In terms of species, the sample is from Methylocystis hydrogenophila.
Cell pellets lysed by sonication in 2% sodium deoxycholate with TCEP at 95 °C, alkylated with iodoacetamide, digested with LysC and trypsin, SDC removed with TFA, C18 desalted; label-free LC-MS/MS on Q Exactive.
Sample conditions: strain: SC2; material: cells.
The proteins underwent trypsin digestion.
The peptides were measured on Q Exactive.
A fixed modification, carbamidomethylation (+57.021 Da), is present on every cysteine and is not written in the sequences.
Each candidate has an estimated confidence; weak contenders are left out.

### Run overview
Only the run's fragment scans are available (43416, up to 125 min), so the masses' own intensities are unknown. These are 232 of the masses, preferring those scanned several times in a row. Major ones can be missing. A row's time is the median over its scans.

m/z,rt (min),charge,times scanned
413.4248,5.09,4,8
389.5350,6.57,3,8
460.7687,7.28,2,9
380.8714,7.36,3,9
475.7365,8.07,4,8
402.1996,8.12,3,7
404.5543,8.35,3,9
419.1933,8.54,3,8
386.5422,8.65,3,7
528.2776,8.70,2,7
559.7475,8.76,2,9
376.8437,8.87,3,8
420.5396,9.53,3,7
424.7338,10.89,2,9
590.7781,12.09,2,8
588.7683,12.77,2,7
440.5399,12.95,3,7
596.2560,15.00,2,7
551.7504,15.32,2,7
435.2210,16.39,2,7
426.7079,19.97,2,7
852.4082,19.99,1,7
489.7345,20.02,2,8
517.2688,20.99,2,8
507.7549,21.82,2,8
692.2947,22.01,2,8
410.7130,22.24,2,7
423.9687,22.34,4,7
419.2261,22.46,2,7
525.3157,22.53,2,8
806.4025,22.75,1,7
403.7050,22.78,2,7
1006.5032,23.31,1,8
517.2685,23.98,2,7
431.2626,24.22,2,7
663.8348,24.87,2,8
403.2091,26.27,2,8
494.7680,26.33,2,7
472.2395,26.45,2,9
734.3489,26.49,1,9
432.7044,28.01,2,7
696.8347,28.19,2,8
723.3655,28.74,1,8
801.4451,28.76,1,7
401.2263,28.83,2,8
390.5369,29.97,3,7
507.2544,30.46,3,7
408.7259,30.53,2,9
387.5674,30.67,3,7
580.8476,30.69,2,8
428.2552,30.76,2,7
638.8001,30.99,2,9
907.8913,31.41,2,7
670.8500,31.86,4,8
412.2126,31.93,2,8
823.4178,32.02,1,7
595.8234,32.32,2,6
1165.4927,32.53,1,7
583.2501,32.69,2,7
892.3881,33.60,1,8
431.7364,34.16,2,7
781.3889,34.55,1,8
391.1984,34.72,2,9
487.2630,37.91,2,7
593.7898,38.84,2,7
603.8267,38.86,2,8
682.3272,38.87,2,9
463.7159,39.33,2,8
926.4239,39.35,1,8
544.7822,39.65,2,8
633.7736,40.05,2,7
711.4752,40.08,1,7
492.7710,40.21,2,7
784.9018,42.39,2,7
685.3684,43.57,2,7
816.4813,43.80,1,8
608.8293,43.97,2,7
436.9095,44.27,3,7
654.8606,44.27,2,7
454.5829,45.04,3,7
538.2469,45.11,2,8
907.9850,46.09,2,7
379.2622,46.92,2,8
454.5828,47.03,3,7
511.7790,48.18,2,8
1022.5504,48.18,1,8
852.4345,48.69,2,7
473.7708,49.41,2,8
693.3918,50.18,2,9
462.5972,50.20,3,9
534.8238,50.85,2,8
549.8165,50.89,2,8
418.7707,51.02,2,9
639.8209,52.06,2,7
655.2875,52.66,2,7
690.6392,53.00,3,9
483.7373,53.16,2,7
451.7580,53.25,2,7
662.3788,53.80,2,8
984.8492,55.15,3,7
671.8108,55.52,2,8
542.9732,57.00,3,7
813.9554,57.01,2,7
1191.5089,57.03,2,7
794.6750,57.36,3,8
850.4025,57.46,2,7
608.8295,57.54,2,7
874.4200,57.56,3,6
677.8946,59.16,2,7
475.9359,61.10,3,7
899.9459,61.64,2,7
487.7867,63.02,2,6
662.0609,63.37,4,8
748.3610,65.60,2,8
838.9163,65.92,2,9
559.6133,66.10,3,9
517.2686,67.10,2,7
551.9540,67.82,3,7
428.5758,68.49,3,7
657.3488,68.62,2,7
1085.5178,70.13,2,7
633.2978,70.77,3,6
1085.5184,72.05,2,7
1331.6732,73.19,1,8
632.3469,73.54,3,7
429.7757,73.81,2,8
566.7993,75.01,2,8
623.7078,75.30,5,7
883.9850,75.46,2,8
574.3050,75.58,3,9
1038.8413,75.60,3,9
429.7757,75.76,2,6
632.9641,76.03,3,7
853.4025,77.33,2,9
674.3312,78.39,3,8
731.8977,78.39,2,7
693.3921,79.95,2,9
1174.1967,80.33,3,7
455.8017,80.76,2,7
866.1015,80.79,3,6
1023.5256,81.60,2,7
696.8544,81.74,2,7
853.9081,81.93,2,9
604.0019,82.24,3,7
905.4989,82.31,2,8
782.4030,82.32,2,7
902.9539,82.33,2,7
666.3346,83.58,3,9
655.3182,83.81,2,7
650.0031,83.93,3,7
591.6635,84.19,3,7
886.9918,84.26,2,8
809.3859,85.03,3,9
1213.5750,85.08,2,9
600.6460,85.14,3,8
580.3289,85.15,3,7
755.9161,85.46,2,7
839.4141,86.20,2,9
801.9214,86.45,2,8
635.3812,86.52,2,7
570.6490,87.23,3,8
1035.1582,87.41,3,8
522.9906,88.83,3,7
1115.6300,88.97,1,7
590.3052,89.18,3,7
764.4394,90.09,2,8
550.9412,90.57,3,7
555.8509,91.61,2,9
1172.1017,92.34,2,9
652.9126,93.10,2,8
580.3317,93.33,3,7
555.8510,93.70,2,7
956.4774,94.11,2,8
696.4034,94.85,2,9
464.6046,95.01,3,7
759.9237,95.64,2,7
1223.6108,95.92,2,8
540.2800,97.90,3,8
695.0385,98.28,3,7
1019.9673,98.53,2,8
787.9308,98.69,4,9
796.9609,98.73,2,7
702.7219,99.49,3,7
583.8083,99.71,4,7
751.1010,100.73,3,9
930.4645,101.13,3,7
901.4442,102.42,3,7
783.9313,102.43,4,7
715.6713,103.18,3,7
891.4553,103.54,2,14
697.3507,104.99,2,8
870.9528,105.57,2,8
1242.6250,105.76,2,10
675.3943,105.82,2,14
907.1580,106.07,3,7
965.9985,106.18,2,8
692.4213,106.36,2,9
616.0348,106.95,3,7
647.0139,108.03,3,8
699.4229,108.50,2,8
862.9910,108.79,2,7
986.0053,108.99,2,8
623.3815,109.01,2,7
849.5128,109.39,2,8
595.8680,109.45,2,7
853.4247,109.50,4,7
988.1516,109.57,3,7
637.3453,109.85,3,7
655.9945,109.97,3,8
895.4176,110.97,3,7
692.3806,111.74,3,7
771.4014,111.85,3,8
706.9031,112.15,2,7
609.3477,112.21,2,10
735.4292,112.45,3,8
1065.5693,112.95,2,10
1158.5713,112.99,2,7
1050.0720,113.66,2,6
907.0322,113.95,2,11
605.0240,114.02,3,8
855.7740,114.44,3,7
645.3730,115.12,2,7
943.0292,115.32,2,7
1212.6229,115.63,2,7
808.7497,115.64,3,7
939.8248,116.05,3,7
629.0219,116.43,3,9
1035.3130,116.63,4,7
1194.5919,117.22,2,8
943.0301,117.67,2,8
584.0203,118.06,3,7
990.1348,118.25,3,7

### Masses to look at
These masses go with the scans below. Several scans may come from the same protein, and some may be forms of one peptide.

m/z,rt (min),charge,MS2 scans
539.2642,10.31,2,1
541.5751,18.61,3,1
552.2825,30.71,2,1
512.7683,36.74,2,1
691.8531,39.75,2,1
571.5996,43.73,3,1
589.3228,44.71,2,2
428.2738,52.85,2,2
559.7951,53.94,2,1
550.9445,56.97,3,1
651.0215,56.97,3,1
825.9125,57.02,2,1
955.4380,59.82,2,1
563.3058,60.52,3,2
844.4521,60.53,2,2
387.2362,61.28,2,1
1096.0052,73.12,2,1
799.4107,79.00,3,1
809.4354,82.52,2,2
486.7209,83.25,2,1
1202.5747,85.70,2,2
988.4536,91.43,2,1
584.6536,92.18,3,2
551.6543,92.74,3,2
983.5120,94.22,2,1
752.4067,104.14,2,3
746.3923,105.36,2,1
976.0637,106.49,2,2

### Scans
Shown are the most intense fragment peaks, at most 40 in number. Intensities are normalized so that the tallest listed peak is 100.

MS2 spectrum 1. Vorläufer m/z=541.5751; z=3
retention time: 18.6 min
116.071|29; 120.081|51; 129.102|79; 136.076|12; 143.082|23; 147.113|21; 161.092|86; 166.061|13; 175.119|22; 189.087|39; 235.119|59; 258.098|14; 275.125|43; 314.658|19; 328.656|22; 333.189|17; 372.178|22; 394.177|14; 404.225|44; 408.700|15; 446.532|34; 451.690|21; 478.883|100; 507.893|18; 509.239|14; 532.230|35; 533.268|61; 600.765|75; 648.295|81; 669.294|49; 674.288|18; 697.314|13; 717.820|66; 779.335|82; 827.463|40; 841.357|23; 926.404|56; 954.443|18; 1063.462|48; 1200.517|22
Peak assignments: 175.119 y1, 333.189 y3, 404.225 y4, 533.268 y5, 648.295 y6, 779.335 y7, 926.404 y8, 1063.462 y9, 532.230 y9^2+, 1200.517 y10, 600.765 y10^2+, 669.294 y11^2+, 446.532 y11^3+, 717.820 y12^2+, 478.883 y12^3+, 507.893 y13^3+, 189.087 b2, 697.314 b6, 161.092 a2, 235.119 internal PH, 275.125 internal HH, 372.178 internal PHH, 509.239 internal PHHH, 120.081 F immonium
Interpretation: TSPHHHFMDEATGR - 0.99

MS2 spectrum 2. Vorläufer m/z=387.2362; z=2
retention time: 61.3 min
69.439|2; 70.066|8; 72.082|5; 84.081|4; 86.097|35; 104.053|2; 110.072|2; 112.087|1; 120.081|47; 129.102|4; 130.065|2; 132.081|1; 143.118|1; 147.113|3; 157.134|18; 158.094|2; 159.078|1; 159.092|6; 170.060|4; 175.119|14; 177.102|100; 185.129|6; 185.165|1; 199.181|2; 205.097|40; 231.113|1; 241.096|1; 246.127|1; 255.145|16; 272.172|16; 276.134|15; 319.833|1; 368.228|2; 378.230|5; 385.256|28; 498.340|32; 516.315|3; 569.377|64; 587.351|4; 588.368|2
Peak assignments: 175.119 y1, 272.172 y2, 385.256 y3, 498.340 y4, 569.377 y5, 205.097 b2, 276.134 b3, 158.094 y1-NH3, 255.145 y2-NH3, 368.228 y3-NH3, 177.102 a2, 378.230 p-H2O^2+, 157.134 internal AI-CO, 185.129 internal AI, 70.066 P immonium, 86.097 L/I immonium, 112.087 R-NH3 immonium, 120.081 F immonium
Interpretation: GFAIIPR - 0.99

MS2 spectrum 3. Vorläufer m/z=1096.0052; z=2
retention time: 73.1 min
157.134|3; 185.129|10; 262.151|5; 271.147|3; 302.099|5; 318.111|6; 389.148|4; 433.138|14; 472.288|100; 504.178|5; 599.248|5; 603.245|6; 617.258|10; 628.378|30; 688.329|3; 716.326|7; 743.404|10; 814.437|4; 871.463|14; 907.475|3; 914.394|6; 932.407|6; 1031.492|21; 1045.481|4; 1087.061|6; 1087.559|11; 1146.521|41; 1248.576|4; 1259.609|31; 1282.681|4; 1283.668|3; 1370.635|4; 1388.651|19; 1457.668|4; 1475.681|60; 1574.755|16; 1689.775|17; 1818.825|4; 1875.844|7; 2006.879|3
Peak assignments: 262.151 y2, 472.288 y4, 628.378 y6, 743.404 y7, 814.437 y8, 871.463 y9, 1031.492 y10, 1146.521 y11, 1259.609 y12, 1388.651 y13, 1475.681 y14, 1574.755 y15, 1689.775 y16, 1818.825 y17, 1875.844 y18, 2006.879 y19, 185.129 b2, 617.258 b6, 716.326 b7, 932.407 b9, 1045.481 b10, 1370.635 y13-H2O, 1457.668 y14-H2O, 599.248 b6-H2O, 914.394 b9-H2O, 157.134 a2, 688.329 a7, 302.099 internal GED, 318.111 internal MGE, 389.148 internal IDC, 433.138 internal MGED
Interpretation: IAMGEDVSEIDCGADGVPLRS - 0.99

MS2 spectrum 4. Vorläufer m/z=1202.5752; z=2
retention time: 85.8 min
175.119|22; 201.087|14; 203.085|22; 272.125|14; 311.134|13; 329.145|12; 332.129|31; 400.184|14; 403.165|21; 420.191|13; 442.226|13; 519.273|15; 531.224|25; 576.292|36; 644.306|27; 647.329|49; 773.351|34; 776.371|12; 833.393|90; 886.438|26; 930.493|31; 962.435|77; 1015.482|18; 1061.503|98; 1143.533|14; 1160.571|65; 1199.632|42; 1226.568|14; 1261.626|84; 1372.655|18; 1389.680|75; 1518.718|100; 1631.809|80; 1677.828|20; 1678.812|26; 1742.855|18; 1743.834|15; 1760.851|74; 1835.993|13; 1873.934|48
Peak assignments: 175.119 y1, 519.273 y5, 576.292 y6, 647.329 y7, 776.371 y8, 833.393 y9, 962.435 y10, 1061.503 y11, 1160.571 y12, 1261.626 y13, 1389.680 y14, 1518.718 y15, 1631.809 y16, 1760.851 y17, 1873.934 y18, 203.085 b2, 332.129 b3, 403.165 b4, 531.224 b5, 644.306 b6, 773.351 b7, 886.438 b8, 1015.482 b9, 1143.533 b10, 1372.655 y14-NH3, 1742.855 y17-H2O, 1743.834 y17-NH3, 1226.568 b11-H2O, 201.087 internal AE, 272.125 internal AEA, 311.134 internal EAQ-H2O, 329.145 internal EAQ, 400.184 internal AEAQ
Interpretation: MAEAQLELEQTVVEGEAGGGMVR - 0.99

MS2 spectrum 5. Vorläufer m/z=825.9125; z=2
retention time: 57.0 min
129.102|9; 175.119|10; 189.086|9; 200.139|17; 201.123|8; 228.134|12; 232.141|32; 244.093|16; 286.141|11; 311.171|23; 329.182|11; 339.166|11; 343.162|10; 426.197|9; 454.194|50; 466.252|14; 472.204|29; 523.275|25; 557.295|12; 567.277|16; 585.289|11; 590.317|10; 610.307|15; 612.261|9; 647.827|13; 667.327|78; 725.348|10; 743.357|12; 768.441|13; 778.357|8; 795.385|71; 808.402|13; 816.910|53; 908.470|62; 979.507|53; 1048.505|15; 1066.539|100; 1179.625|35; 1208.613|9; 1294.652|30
Peak assignments: 175.119 y1, 232.141 y2, 466.252 y4, 523.275 y5, 610.307 y6, 667.327 y7, 795.385 y8, 908.470 y9, 979.507 y10, 1066.539 y11, 1179.625 y12, 590.317 y12^2+, 1294.652 y13, 647.827 y13^2+, 244.093 b3, 472.204 b5, 585.289 b6, 743.357 b8, 778.357 y8-NH3, 339.166 b4-H2O, 454.194 b5-H2O, 567.277 b6-H2O, 725.348 b8-H2O, 557.295 a6, 816.910 p-H2O^2+, 201.123 internal LS, 228.134 internal GGL, 286.141 internal GLD, 343.162 internal GGLD
Interpretation: EGGLDLSALQGSGPHGR - 0.99

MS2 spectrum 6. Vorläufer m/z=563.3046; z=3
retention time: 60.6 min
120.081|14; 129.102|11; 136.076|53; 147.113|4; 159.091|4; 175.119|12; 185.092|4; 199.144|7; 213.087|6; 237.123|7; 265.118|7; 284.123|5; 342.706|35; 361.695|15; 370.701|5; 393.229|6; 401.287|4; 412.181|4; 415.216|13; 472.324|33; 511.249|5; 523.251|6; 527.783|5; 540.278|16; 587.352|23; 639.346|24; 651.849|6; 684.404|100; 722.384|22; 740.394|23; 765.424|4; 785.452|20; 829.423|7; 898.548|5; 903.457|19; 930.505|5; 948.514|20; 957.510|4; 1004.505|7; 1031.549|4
Peak assignments: 175.119 y1, 401.287 y3, 472.324 y4, 587.352 y5, 684.404 y6, 342.706 y6^2+, 785.452 y7, 393.229 y7^2+, 948.514 y8, 540.278 b5, 639.346 b6, 740.394 b7, 370.701 b7^2+, 903.457 b8, 1004.505 b9, 930.505 y8-H2O, 1031.549 y9-H2O, 523.251 b5-NH3, 722.384 b7-H2O, 361.695 b7-H2O^2+, 185.092 internal PD-CO, 213.087 internal PD, 237.123 internal TY-CO, 265.118 internal TY, 284.123 internal PDA, 412.181 internal PEAN, 511.249 internal PEANV, 136.076 Y immonium
Interpretation: KPEANVTYTPDALLR - 0.99

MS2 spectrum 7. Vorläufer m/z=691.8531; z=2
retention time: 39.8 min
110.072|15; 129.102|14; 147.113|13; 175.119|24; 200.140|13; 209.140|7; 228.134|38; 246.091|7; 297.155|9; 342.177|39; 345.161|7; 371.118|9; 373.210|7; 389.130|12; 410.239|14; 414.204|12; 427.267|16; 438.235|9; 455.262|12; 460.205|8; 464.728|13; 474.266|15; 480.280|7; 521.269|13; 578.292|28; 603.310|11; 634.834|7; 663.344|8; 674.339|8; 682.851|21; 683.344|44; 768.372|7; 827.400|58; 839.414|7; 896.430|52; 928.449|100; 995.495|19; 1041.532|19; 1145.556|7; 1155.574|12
Peak assignments: 175.119 y1, 474.266 y4, 603.310 y5, 827.400 y7, 414.204 y7^2+, 928.449 y8, 464.728 y8^2+, 1041.532 y9, 521.269 y9^2+, 1155.574 y10, 578.292 y10^2+, 634.834 y11^2+, 663.344 y12^2+, 228.134 b3, 342.177 b4, 455.262 b5, 438.235 b5-NH3, 200.140 a3, 427.267 a5, 682.851 p-H2O^2+, 683.344 p-NH3^2+, 110.072 H immonium
Interpretation: GGLNITHSEGLER - 0.99

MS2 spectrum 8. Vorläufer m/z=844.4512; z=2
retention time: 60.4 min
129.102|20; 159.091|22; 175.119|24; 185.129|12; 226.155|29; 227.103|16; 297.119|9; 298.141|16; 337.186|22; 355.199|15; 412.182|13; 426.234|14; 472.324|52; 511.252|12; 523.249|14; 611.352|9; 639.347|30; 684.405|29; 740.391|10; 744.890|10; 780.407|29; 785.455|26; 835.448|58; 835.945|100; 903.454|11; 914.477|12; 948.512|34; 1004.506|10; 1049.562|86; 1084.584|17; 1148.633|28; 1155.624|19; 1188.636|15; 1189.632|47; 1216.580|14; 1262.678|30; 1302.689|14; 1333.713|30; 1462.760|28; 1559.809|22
Same neutral mass as scan 6, in a different charge state and at about the same time. Shared peaks include that scan's b7, b8, b9, y1, y4, y6, y7 and y8.
Peak assignments: 175.119 y1, 472.324 y4, 684.405 y6, 785.455 y7, 948.512 y8, 1049.562 y9, 1148.633 y10, 1262.678 y11, 1333.713 y12, 1462.760 y13, 1559.809 y14, 780.407 y14^2+, 226.155 b2, 355.199 b3, 426.234 b4, 639.347 b6, 740.391 b7, 903.454 b8, 1004.506 b9, 1216.580 b11, 337.186 b3-H2O, 523.249 b5-NH3, 611.352 a6, 835.448 p-H2O^2+, 835.945 p-NH3^2+, 185.129 internal AL, 227.103 internal PE, 298.141 internal PEA, 412.182 internal PEAN, 511.252 internal PEANV
Interpretation: KPEANVTYTPDALLR - 0.99

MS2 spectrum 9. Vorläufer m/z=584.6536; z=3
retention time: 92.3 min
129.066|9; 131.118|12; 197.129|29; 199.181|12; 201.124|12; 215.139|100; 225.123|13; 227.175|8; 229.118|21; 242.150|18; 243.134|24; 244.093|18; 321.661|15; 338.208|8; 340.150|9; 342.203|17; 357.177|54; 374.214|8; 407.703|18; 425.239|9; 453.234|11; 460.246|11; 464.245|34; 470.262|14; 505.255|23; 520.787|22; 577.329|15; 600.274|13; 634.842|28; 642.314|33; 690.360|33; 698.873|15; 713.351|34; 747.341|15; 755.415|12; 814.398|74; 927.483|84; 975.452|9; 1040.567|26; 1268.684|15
Peak assignments: 374.214 y3, 505.255 y4, 642.314 y5, 321.661 y5^2+, 713.351 y6, 357.177 y6^2+, 814.398 y7, 407.703 y7^2+, 927.483 y8, 464.245 y8^2+, 1040.567 y9, 520.787 y9^2+, 577.329 y10^2+, 1268.684 y11, 634.842 y11^2+, 698.873 y12^2+, 755.415 y13^2+, 243.134 b2, 690.360 y12-NH3^2+, 225.123 b2-H2O, 338.208 b3-H2O, 215.139 a2, 199.181 internal IL-CO, 201.124 internal DL-CO, 227.175 internal IL, 229.118 internal DL, 242.150 internal LQ, 244.093 internal QD, 342.203 internal DLI, 470.262 internal ILQD
Interpretation: EILQDLILTAHMQAR - 0.99

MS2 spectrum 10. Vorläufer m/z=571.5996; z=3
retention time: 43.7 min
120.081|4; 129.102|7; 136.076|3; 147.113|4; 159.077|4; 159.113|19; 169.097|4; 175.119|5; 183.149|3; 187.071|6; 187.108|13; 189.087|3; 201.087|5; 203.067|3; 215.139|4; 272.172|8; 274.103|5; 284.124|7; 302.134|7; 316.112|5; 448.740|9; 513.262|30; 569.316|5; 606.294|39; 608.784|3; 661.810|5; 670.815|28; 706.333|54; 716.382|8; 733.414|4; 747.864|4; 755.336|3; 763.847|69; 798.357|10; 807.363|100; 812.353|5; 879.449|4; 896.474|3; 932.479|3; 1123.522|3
Peak assignments: 175.119 y1, 272.172 y2, 733.414 y6, 896.474 y7, 448.740 y7^2+, 513.262 y8^2+, 606.294 y10^2+, 670.815 y11^2+, 706.333 y12^2+, 763.847 y13^2+, 807.363 y14^2+, 187.108 b2, 302.134 b3, 569.316 y5-NH3, 716.382 y6-NH3, 879.449 y7-NH3, 1123.522 y9-NH3, 661.810 y11-H2O^2+, 755.336 y13-NH3^2+, 798.357 y14-H2O^2+, 169.097 b2-H2O, 284.124 b3-H2O, 159.113 a2, 159.077 internal AS, 187.071 internal DA, 201.087 internal AE, 203.067 internal SD, 274.103 internal SDA, 316.112 internal DAE, 120.081 F immonium, 136.076 Y immonium
Interpretation: VSDAEADEYFASRPR - 0.99

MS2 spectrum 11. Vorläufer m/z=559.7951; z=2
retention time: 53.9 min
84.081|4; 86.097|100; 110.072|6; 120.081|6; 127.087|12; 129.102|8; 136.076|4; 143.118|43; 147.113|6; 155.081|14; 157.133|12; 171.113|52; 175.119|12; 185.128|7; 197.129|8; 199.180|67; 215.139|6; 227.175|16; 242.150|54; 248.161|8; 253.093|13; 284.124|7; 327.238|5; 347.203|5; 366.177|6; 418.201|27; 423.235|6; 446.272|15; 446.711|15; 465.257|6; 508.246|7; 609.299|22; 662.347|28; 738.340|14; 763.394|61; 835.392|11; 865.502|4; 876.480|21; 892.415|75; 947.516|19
Peak assignments: none made
Interpretation: no confident match

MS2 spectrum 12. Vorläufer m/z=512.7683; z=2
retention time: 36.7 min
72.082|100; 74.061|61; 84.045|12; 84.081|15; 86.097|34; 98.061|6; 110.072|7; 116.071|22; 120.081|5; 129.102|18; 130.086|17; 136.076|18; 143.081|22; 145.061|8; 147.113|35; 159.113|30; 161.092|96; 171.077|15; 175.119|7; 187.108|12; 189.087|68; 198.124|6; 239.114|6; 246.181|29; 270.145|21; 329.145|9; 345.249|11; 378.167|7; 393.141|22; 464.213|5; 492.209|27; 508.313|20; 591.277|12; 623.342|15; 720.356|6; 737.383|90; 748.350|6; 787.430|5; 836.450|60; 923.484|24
Peak assignments: 147.113 y1, 246.181 y2, 345.249 y3, 508.313 y4, 623.342 y5, 737.383 y6, 836.450 y7, 923.484 y8, 189.087 b2, 129.102 y1-H2O, 130.086 y1-NH3, 720.356 y6-NH3, 171.077 b2-H2O, 270.145 b3-H2O, 74.061 a1, 161.092 a2, 159.113 internal SV-CO, 187.108 internal SV, 329.145 internal VND, 378.167 internal DYV, 393.141 internal NDY, 492.209 internal VNDY, 72.082 V immonium, 84.081 K-NH3 immonium, 136.076 Y immonium
Interpretation: TSVNDYVVK - 0.99

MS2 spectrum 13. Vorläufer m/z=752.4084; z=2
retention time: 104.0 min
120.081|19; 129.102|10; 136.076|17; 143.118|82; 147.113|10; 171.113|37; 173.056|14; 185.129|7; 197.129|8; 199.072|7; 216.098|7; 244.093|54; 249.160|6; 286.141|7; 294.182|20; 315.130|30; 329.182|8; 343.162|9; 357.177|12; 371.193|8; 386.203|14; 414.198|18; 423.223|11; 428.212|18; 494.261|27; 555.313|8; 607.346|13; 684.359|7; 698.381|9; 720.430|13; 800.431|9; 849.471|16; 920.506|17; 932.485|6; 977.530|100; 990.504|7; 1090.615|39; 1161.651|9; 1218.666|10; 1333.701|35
Peak assignments: 147.113 y1, 294.182 y2, 423.223 y3, 494.261 y4, 607.346 y5, 720.430 y6, 849.471 y7, 920.506 y8, 977.530 y9, 1090.615 y10, 1161.651 y11, 1218.666 y12, 1333.701 y13, 171.113 b2, 286.141 b3, 343.162 b4, 414.198 b5, 129.102 y1-H2O, 143.118 a2, 386.203 a5, 173.056 internal DG, 185.129 internal AL, 244.093 internal DGA, 357.177 internal DGAL, 371.193 internal LGAE, 120.081 F immonium
Interpretation: AVDGALGAELLAEFK - 0.99

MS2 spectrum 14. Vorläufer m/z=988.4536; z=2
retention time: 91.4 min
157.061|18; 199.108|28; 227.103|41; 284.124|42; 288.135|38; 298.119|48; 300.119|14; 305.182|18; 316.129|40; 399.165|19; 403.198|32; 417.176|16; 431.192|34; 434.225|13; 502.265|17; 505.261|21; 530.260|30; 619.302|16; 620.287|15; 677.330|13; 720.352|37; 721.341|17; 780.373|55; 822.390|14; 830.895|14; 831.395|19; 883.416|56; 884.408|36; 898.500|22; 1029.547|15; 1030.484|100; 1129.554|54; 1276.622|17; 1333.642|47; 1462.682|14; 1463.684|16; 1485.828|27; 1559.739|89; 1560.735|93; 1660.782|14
Peak assignments: 305.182 y3, 434.225 y4, 505.261 y5, 619.302 y6, 720.352 y7, 883.416 y8, 1030.484 y9, 1129.554 y10, 1276.622 y11, 1333.642 y12, 1462.682 y13, 1559.739 y14, 780.373 y14^2+, 1660.782 y15, 830.895 y15^2+, 316.129 b2, 417.176 b3, 822.390 y15-NH3^2+, 298.119 b2-H2O, 399.165 b3-H2O, 288.135 a2, 199.108 internal TP, 227.103 internal PE, 284.124 internal PEG, 431.192 internal PEGF, 530.260 internal PEGFV, 677.330 internal PEGFVF, 831.395 y15^2+ isotope, 1463.684 y13 isotope, 1560.735 y14 isotope
Interpretation: EWTPEGFVFYTNAESAK - 0.99

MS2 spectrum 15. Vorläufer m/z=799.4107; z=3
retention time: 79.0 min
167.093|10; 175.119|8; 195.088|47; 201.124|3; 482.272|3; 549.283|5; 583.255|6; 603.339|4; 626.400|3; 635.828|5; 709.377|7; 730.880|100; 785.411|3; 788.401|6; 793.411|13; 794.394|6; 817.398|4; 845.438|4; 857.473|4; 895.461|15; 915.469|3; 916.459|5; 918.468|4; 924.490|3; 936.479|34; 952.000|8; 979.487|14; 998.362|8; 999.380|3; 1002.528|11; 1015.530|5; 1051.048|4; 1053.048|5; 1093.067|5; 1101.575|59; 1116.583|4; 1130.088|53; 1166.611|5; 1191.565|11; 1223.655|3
Peak assignments: none made
Interpretation: none found

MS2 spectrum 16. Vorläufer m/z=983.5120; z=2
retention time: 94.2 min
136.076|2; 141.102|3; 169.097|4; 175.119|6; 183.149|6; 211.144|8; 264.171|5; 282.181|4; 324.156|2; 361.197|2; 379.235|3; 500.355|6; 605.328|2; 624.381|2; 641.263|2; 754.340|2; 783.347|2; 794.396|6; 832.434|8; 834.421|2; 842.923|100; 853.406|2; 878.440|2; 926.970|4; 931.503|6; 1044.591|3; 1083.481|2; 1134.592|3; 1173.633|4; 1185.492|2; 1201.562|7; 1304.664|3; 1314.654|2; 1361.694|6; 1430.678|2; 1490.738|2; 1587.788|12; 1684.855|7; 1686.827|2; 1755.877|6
Peak assignments: 175.119 y1, 500.355 y4, 832.434 y7, 931.503 y8, 1044.591 y9, 1173.633 y10, 1304.664 y11, 1361.694 y12, 1490.738 y13, 1587.788 y14, 794.396 y14^2+, 1684.855 y15, 842.923 y15^2+, 1755.877 y16, 878.440 y16^2+, 926.970 y17^2+, 211.144 b2, 282.181 b3, 379.235 b4, 605.328 b6, 1134.592 b11, 264.171 b3-H2O, 183.149 a2, 141.102 internal PA-CO, 169.097 internal PA, 324.156 internal PPE, 641.263 internal PPEGME
Interpretation: LPAPPEGMEIVGCDVIIR - 0.99

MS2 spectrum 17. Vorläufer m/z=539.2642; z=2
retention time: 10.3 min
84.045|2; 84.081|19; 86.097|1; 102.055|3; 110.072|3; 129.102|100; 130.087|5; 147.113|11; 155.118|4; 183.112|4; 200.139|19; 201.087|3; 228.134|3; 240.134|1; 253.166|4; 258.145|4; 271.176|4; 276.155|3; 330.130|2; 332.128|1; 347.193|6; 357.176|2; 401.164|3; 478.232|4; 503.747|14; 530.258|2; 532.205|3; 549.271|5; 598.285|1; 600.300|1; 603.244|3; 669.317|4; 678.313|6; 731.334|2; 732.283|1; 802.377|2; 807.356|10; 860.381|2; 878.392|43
Peak assignments: 147.113 y1, 276.155 y2, 347.193 y3, 478.232 y4, 549.271 y5, 678.313 y6, 807.356 y7, 878.392 y8, 503.747 y9^2+, 200.139 b2, 271.176 b3, 600.300 b6, 731.334 b7, 802.377 b8, 129.102 y1-H2O, 130.087 y1-NH3, 258.145 y2-H2O, 860.381 y8-H2O, 183.112 b2-NH3, 253.166 b3-H2O, 530.258 p-H2O^2+, 201.087 internal AE, 330.130 internal AEE, 332.128 internal EAM, 401.164 internal AEEA, 84.045 E-H2O immonium, 84.081 K-NH3 immonium, 102.055 E immonium
Interpretation: AKAEEAMAEK - 0.99

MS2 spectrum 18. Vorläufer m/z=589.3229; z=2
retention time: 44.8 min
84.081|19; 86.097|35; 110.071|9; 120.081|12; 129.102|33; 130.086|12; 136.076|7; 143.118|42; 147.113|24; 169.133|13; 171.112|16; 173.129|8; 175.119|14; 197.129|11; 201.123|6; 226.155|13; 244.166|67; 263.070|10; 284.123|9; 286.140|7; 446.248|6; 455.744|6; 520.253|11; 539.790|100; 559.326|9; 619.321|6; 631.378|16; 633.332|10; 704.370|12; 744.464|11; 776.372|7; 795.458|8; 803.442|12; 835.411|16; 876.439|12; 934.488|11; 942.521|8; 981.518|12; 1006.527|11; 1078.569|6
Peak assignments: none made
Interpretation: unassigned

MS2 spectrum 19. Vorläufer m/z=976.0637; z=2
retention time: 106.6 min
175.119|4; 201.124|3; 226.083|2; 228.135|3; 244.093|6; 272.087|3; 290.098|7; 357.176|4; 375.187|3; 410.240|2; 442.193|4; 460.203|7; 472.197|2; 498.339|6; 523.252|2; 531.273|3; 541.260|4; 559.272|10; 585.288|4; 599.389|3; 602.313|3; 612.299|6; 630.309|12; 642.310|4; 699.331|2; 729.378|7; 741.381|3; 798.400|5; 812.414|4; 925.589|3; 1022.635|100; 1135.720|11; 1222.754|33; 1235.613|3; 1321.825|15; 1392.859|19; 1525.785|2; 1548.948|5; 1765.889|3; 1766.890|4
Peak assignments: 175.119 y1, 498.339 y4, 599.389 y5, 925.589 y9, 1022.635 y10, 1135.720 y11, 1222.754 y12, 1321.825 y13, 1392.859 y14, 1548.948 y16, 290.098 b3, 460.203 b5, 559.272 b6, 630.309 b7, 729.378 b8, 272.087 b3-H2O, 442.193 b5-H2O, 541.260 b6-H2O, 612.299 b7-H2O, 798.400 b9-H2O, 602.313 a7, 201.124 internal SI, 228.135 internal GVA
Interpretation: SSDIGVAVSIPGGLVTPIIR - 0.99

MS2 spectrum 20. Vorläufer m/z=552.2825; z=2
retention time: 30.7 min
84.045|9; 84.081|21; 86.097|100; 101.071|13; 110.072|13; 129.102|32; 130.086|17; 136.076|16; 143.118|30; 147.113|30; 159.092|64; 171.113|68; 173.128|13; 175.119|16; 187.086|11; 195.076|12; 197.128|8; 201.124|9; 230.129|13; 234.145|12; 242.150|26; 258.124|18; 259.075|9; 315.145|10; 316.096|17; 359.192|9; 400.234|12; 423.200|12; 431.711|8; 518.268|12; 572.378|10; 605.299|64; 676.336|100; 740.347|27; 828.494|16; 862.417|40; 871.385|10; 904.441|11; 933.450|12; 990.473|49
Peak assignments: 175.119 y1, 518.268 y4, 605.299 y5, 676.336 y6, 862.417 y7, 431.711 y7^2+, 933.450 y8, 990.473 y9, 171.113 b2, 242.150 b3, 423.200 y7-NH3^2+, 143.118 a2, 230.129 internal AW-CO, 258.124 internal AW, 315.145 internal GAW, 84.045 Q-NH3 immonium, 86.097 L/I immonium, 101.071 Q immonium, 159.092 W immonium
Interpretation: IGAWASQQSR - 0.99

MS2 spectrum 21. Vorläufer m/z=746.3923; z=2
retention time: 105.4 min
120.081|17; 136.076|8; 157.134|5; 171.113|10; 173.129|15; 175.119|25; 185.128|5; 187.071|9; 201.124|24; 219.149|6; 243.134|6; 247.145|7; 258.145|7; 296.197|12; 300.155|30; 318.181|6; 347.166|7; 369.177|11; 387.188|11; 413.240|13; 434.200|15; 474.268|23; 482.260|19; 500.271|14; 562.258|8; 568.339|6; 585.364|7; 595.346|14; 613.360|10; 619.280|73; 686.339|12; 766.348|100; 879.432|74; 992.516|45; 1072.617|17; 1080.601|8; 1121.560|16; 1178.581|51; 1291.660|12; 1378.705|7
Peak assignments: none made
Interpretation: unknown

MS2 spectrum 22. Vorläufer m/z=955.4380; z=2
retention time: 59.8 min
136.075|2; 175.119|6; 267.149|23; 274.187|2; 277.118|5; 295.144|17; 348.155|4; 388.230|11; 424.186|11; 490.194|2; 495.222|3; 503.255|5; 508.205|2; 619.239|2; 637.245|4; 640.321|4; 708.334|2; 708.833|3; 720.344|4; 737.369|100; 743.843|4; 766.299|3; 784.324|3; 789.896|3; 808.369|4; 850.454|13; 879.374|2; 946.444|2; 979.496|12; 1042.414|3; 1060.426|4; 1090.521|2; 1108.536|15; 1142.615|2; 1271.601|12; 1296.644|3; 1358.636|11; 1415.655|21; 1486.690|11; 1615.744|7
Peak assignments: 175.119 y1, 274.187 y2, 388.230 y3, 503.255 y4, 640.321 y5, 737.369 y6, 850.454 y7, 979.496 y8, 1108.536 y9, 1271.601 y10, 1358.636 y11, 1415.655 y12, 708.334 y12^2+, 1486.690 y13, 743.843 y13^2+, 1615.744 y14, 808.369 y14^2+, 295.144 b2, 424.186 b3, 495.222 b4, 1060.426 b9, 720.344 y6-NH3, 1090.521 y9-H2O, 784.324 b7-H2O, 1042.414 b9-H2O, 267.149 a2, 277.118 internal FE, 348.155 internal FEA, 136.075 Y immonium, 708.833 y12^2+ isotope
Interpretation: FFEAGSYEEIPHDNVR - 0.99

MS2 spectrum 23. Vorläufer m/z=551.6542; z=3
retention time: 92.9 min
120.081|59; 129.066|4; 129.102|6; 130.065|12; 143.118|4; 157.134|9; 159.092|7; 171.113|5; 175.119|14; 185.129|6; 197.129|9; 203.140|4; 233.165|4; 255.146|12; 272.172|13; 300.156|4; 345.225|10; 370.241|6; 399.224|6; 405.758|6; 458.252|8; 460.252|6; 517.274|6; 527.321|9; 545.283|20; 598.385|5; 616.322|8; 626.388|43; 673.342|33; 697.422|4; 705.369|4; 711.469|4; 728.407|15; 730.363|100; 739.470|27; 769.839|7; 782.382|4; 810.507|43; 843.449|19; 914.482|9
Peak assignments: 175.119 y1, 272.172 y2, 458.252 y3, 545.283 y4, 616.322 y5, 673.342 y6, 730.363 y7, 843.449 y8, 914.482 y9, 527.321 b5, 626.388 b6, 739.470 b7, 370.241 b7^2+, 810.507 b8, 405.758 b8^2+, 255.146 y2-NH3, 129.066 internal GA, 143.118 internal LG-CO, 157.134 internal AL-CO, 171.113 internal LG, 185.129 internal AL, 300.156 internal DAL, 399.224 internal VDAL, 159.092 W immonium
Interpretation: KVDALVLALGGASWPR - 0.99

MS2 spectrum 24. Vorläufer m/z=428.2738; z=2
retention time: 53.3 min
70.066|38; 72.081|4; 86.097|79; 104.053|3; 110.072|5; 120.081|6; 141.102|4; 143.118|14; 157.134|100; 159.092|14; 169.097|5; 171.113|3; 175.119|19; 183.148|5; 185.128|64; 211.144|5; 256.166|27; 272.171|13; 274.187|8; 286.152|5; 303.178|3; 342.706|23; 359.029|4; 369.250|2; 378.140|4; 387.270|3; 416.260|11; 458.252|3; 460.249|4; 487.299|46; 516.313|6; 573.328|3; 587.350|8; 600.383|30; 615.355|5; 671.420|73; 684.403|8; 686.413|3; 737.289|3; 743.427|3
Peak assignments: 175.119 y1, 303.178 y2, 416.260 y3, 487.299 y4, 600.383 y5, 671.420 y6, 185.128 b2, 256.166 b3, 369.250 b4, 286.152 y2-NH3, 157.134 a2, 86.097 L/I immonium
Interpretation: ALAIALQR - 0.85; else ALALALQR - 0.15
The I/L forms fit the peaks equally well.

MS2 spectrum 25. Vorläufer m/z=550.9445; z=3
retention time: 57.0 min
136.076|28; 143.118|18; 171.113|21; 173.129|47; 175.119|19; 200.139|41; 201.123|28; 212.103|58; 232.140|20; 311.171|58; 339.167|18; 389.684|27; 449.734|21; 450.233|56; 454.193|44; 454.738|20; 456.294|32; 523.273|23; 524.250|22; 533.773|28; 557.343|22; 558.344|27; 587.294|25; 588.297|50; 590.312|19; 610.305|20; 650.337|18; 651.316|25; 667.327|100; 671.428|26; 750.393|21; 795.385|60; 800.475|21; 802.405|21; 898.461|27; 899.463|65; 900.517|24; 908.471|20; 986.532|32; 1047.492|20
Same neutral mass as scan 5, in a different charge state and at about the same time. The peaks in common include that scan's y1, y2, y5, y6, y7, y8, y9 and y12^2+.
Peak assignments: 175.119 y1, 232.140 y2, 523.273 y5, 610.305 y6, 667.327 y7, 795.385 y8, 908.471 y9, 454.738 y9^2+, 533.773 y11^2+, 590.312 y12^2+, 389.684 y8-NH3^2+, 339.167 b4-H2O, 454.193 b5-H2O
Interpretation: EGGLDLSALQGSGPHGR - 0.99

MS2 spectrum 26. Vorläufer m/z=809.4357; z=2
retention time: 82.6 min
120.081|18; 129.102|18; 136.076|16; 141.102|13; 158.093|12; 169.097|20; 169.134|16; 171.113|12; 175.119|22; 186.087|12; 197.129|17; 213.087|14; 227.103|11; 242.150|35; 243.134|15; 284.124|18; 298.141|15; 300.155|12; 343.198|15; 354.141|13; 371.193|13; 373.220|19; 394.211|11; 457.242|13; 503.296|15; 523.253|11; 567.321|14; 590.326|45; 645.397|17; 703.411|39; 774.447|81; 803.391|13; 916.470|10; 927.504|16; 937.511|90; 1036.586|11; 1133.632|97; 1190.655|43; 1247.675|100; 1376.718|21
Peak assignments: 175.119 y1, 503.296 y4, 590.326 y5, 703.411 y6, 774.447 y7, 937.511 y8, 1036.586 y9, 1133.632 y10, 567.321 y10^2+, 1190.655 y11, 1247.675 y12, 1376.718 y13, 242.150 b3, 371.193 b4, 158.093 y1-NH3, 343.198 a4, 169.134 internal PV-CO, 171.113 internal GL, 197.129 internal PV, 243.134 internal LE, 300.155 internal GLE, 136.076 Y immonium
Interpretation: AGLEGGPVYALSSQLR - 0.99

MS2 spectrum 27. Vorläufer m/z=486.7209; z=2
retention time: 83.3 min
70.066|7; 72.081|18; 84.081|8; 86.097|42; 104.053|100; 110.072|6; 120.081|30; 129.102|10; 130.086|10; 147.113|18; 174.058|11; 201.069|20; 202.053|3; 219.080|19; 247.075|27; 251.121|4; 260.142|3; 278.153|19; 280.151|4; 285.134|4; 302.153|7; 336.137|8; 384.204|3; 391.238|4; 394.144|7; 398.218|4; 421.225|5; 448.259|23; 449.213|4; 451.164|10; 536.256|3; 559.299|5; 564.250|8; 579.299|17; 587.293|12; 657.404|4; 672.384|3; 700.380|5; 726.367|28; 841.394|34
Peak assignments: 147.113 y1, 278.153 y2, 391.238 y3, 448.259 y4, 579.299 y5, 726.367 y6, 841.394 y7, 247.075 b2, 394.144 b3, 129.102 y1-H2O, 130.086 y1-NH3, 260.142 y2-H2O, 219.080 a2, 302.153 internal MGL, 336.137 internal FMG, 451.164 internal DFMG, 84.081 K-NH3 immonium, 86.097 L/I immonium, 104.053 M immonium, 120.081 F immonium
Interpretation: MDFMGLMK - 0.99

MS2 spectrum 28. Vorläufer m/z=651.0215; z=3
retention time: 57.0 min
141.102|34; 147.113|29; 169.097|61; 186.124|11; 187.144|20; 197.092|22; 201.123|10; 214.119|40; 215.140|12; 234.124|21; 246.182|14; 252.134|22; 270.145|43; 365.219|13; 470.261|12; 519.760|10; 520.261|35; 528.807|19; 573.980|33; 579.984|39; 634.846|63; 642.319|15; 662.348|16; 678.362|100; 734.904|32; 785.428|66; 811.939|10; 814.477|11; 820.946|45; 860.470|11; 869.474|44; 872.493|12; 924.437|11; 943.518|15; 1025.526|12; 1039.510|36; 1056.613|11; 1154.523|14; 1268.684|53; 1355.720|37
Peak assignments: 147.113 y1, 246.182 y2, 814.477 y7, 943.518 y8, 1056.613 y9, 528.807 y9^2+, 1268.684 y11, 634.846 y11^2+, 1355.720 y12, 678.362 y12^2+, 734.904 y13^2+, 785.428 y14^2+, 820.946 y15^2+, 869.474 y16^2+, 579.984 y16^3+, 214.119 b2, 811.939 y15-H2O^2+, 860.470 y16-H2O^2+, 197.092 b2-NH3, 186.124 a2, 141.102 internal PA-CO, 169.097 internal PA, 187.144 internal TI-CO, 201.123 internal IS, 215.140 internal TI, 252.134 internal PAT-H2O, 270.145 internal PAT, 470.261 internal PATIS
Interpretation: VNPATISPDIEERPSVVK - 0.99

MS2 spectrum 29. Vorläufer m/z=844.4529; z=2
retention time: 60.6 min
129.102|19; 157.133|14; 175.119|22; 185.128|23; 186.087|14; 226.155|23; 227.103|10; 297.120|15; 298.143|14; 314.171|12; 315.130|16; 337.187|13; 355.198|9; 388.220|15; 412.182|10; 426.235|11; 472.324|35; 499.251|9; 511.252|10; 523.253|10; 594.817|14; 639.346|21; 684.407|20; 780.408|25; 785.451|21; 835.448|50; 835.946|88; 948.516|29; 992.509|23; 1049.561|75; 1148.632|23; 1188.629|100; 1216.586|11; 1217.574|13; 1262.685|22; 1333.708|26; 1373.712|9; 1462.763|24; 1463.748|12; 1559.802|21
The same neutral mass as scan 6, at another charge and at about the same time. Shared peaks include scan 6's b6, y1, y4, y6, y7 and y8.
Peak assignments: 175.119 y1, 472.324 y4, 684.407 y6, 785.451 y7, 948.516 y8, 1049.561 y9, 1148.632 y10, 1262.685 y11, 1333.708 y12, 1462.763 y13, 1559.802 y14, 780.408 y14^2+, 226.155 b2, 355.198 b3, 426.235 b4, 639.346 b6, 1216.586 b11, 337.187 b3-H2O, 523.253 b5-NH3, 835.448 p-H2O^2+, 835.946 p-NH3^2+, 157.133 internal AL-CO, 185.128 internal AL, 186.087 internal AN, 227.103 internal PE, 297.120 internal EAN-H2O, 298.143 internal PEA, 315.130 internal EAN, 412.182 internal PEAN, 511.252 internal PEANV
Interpretation: KPEANVTYTPDALLR - 0.99

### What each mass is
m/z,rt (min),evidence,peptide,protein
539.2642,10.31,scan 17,AKAEEAMAEK,Nucleoid-associated protein F7D13_14305 (A0ABX6EMT7)
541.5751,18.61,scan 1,TSPHHHFMDEATGR,fur
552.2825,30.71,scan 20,IGAWASQQSR,pdxH
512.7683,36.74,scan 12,TSVNDYVVK,2-oxo acid dehydrogenase subunit E2 (A0ABX6EEM0)
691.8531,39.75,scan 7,GGLNITHSEGLER,TIGR03862 family flavoprotein (A0ABX6ELD6)
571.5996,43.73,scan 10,VSDAEADEYFASRPR,pdxH
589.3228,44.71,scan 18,no label,-
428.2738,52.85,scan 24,ALAIALQR,2-oxo acid dehydrogenase subunit E2 (A0ABX6EEM0)
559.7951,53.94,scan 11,no label,-
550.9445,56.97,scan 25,EGGLDLSALQGSGPHGR,2-oxo acid dehydrogenase subunit E2 (A0ABX6EEM0)
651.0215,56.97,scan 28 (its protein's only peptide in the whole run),VNPATISPDIEERPSVVK,"L,D-transpeptidase family protein (A0ABX6EKU0) (rests on one peptide)"
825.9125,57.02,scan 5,EGGLDLSALQGSGPHGR,2-oxo acid dehydrogenase subunit E2 (A0ABX6EEM0)
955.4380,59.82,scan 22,FFEAGSYEEIPHDNVR,2-oxo acid dehydrogenase subunit E2 (A0ABX6EEM0)
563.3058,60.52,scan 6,KPEANVTYTPDALLR,2-oxo acid dehydrogenase subunit E2 (A0ABX6EEM0)
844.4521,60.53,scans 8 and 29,KPEANVTYTPDALLR,2-oxo acid dehydrogenase subunit E2 (A0ABX6EEM0)
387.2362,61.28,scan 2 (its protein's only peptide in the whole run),GFAIIPR,Rhomboid family intramembrane serine protease (A0A9W6LQ96) (rests on one peptide)
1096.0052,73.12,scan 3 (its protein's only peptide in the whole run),IAMGEDVSEIDCGADGVPLRS,RHS repeat protein (A0ABX6EI74) (rests on one peptide)
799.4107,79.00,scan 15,no label,-
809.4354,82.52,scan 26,AGLEGGPVYALSSQLR,TIGR03862 family flavoprotein (A0ABX6ELD6)
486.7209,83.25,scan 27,MDFMGLMK,Nucleoid-associated protein F7D13_14305 (A0ABX6EMT7)
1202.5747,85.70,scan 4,MAEAQLELEQTVVEGEAGGGMVR,Nucleoid-associated protein F7D13_14305 (A0ABX6EMT7)
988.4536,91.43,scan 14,EWTPEGFVFYTNAESAK,pdxH
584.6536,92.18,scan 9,EILQDLILTAHMQAR,Nucleoid-associated protein F7D13_14305 (A0ABX6EMT7)
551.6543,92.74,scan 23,KVDALVLALGGASWPR,TIGR03862 family flavoprotein (A0ABX6ELD6)
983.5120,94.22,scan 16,LPAPPEGMEIVGCDVIIR,fur
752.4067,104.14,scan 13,AVDGALGAELLAEFK,2-oxo acid dehydrogenase subunit E2 (A0ABX6EEM0)
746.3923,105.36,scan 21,no label,-
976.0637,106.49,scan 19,SSDIGVAVSIPGGLVTPIIR,2-oxo acid dehydrogenase subunit E2 (A0ABX6EEM0)

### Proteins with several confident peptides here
- Scans 1 and 16: 2 peptides of Ferric uptake regulation protein (fur, A0A3G8M5U0, Methylocystis rosea). These scans cover residues 110-123 and 137-154 of its 160 residues.
- Scans 4, 9, 17 and 27: 4 peptides of Nucleoid-associated protein F7D13_14305 (F7D13_14305, A0ABX6EMT7, Methylocystis rosea). These scans cover residues 1-8, 17-39 and 64-88 of its 106 residues.
- Scans 5, 6, 8, 12, 13, 19, 22, 24, 25 and 29: 7 peptides of 2-oxo acid dehydrogenase subunit E2 (F7D13_00240, A0ABX6EEM0, Methylocystis rosea). These scans cover residues 25-41, 74-89, 140-171, 174-193 and 286-300 of its 311 residues.
- Scans 7, 23 and 26: 3 peptides of TIGR03862 family flavoprotein (F7D13_06285, A0ABX6ELD6, Methylocystis rosea). These scans cover residues 51-63, 158-173 and 239-254 of its 440 residues.
- Scans 10, 14 and 20: 3 peptides of Pyridoxine/pyridoxamine 5'-phosphate oxidase (pdxH, A0ABX6EL28, Methylocystis rosea). These scans cover residues 57-73, 105-119 and 123-132 of its 204 residues.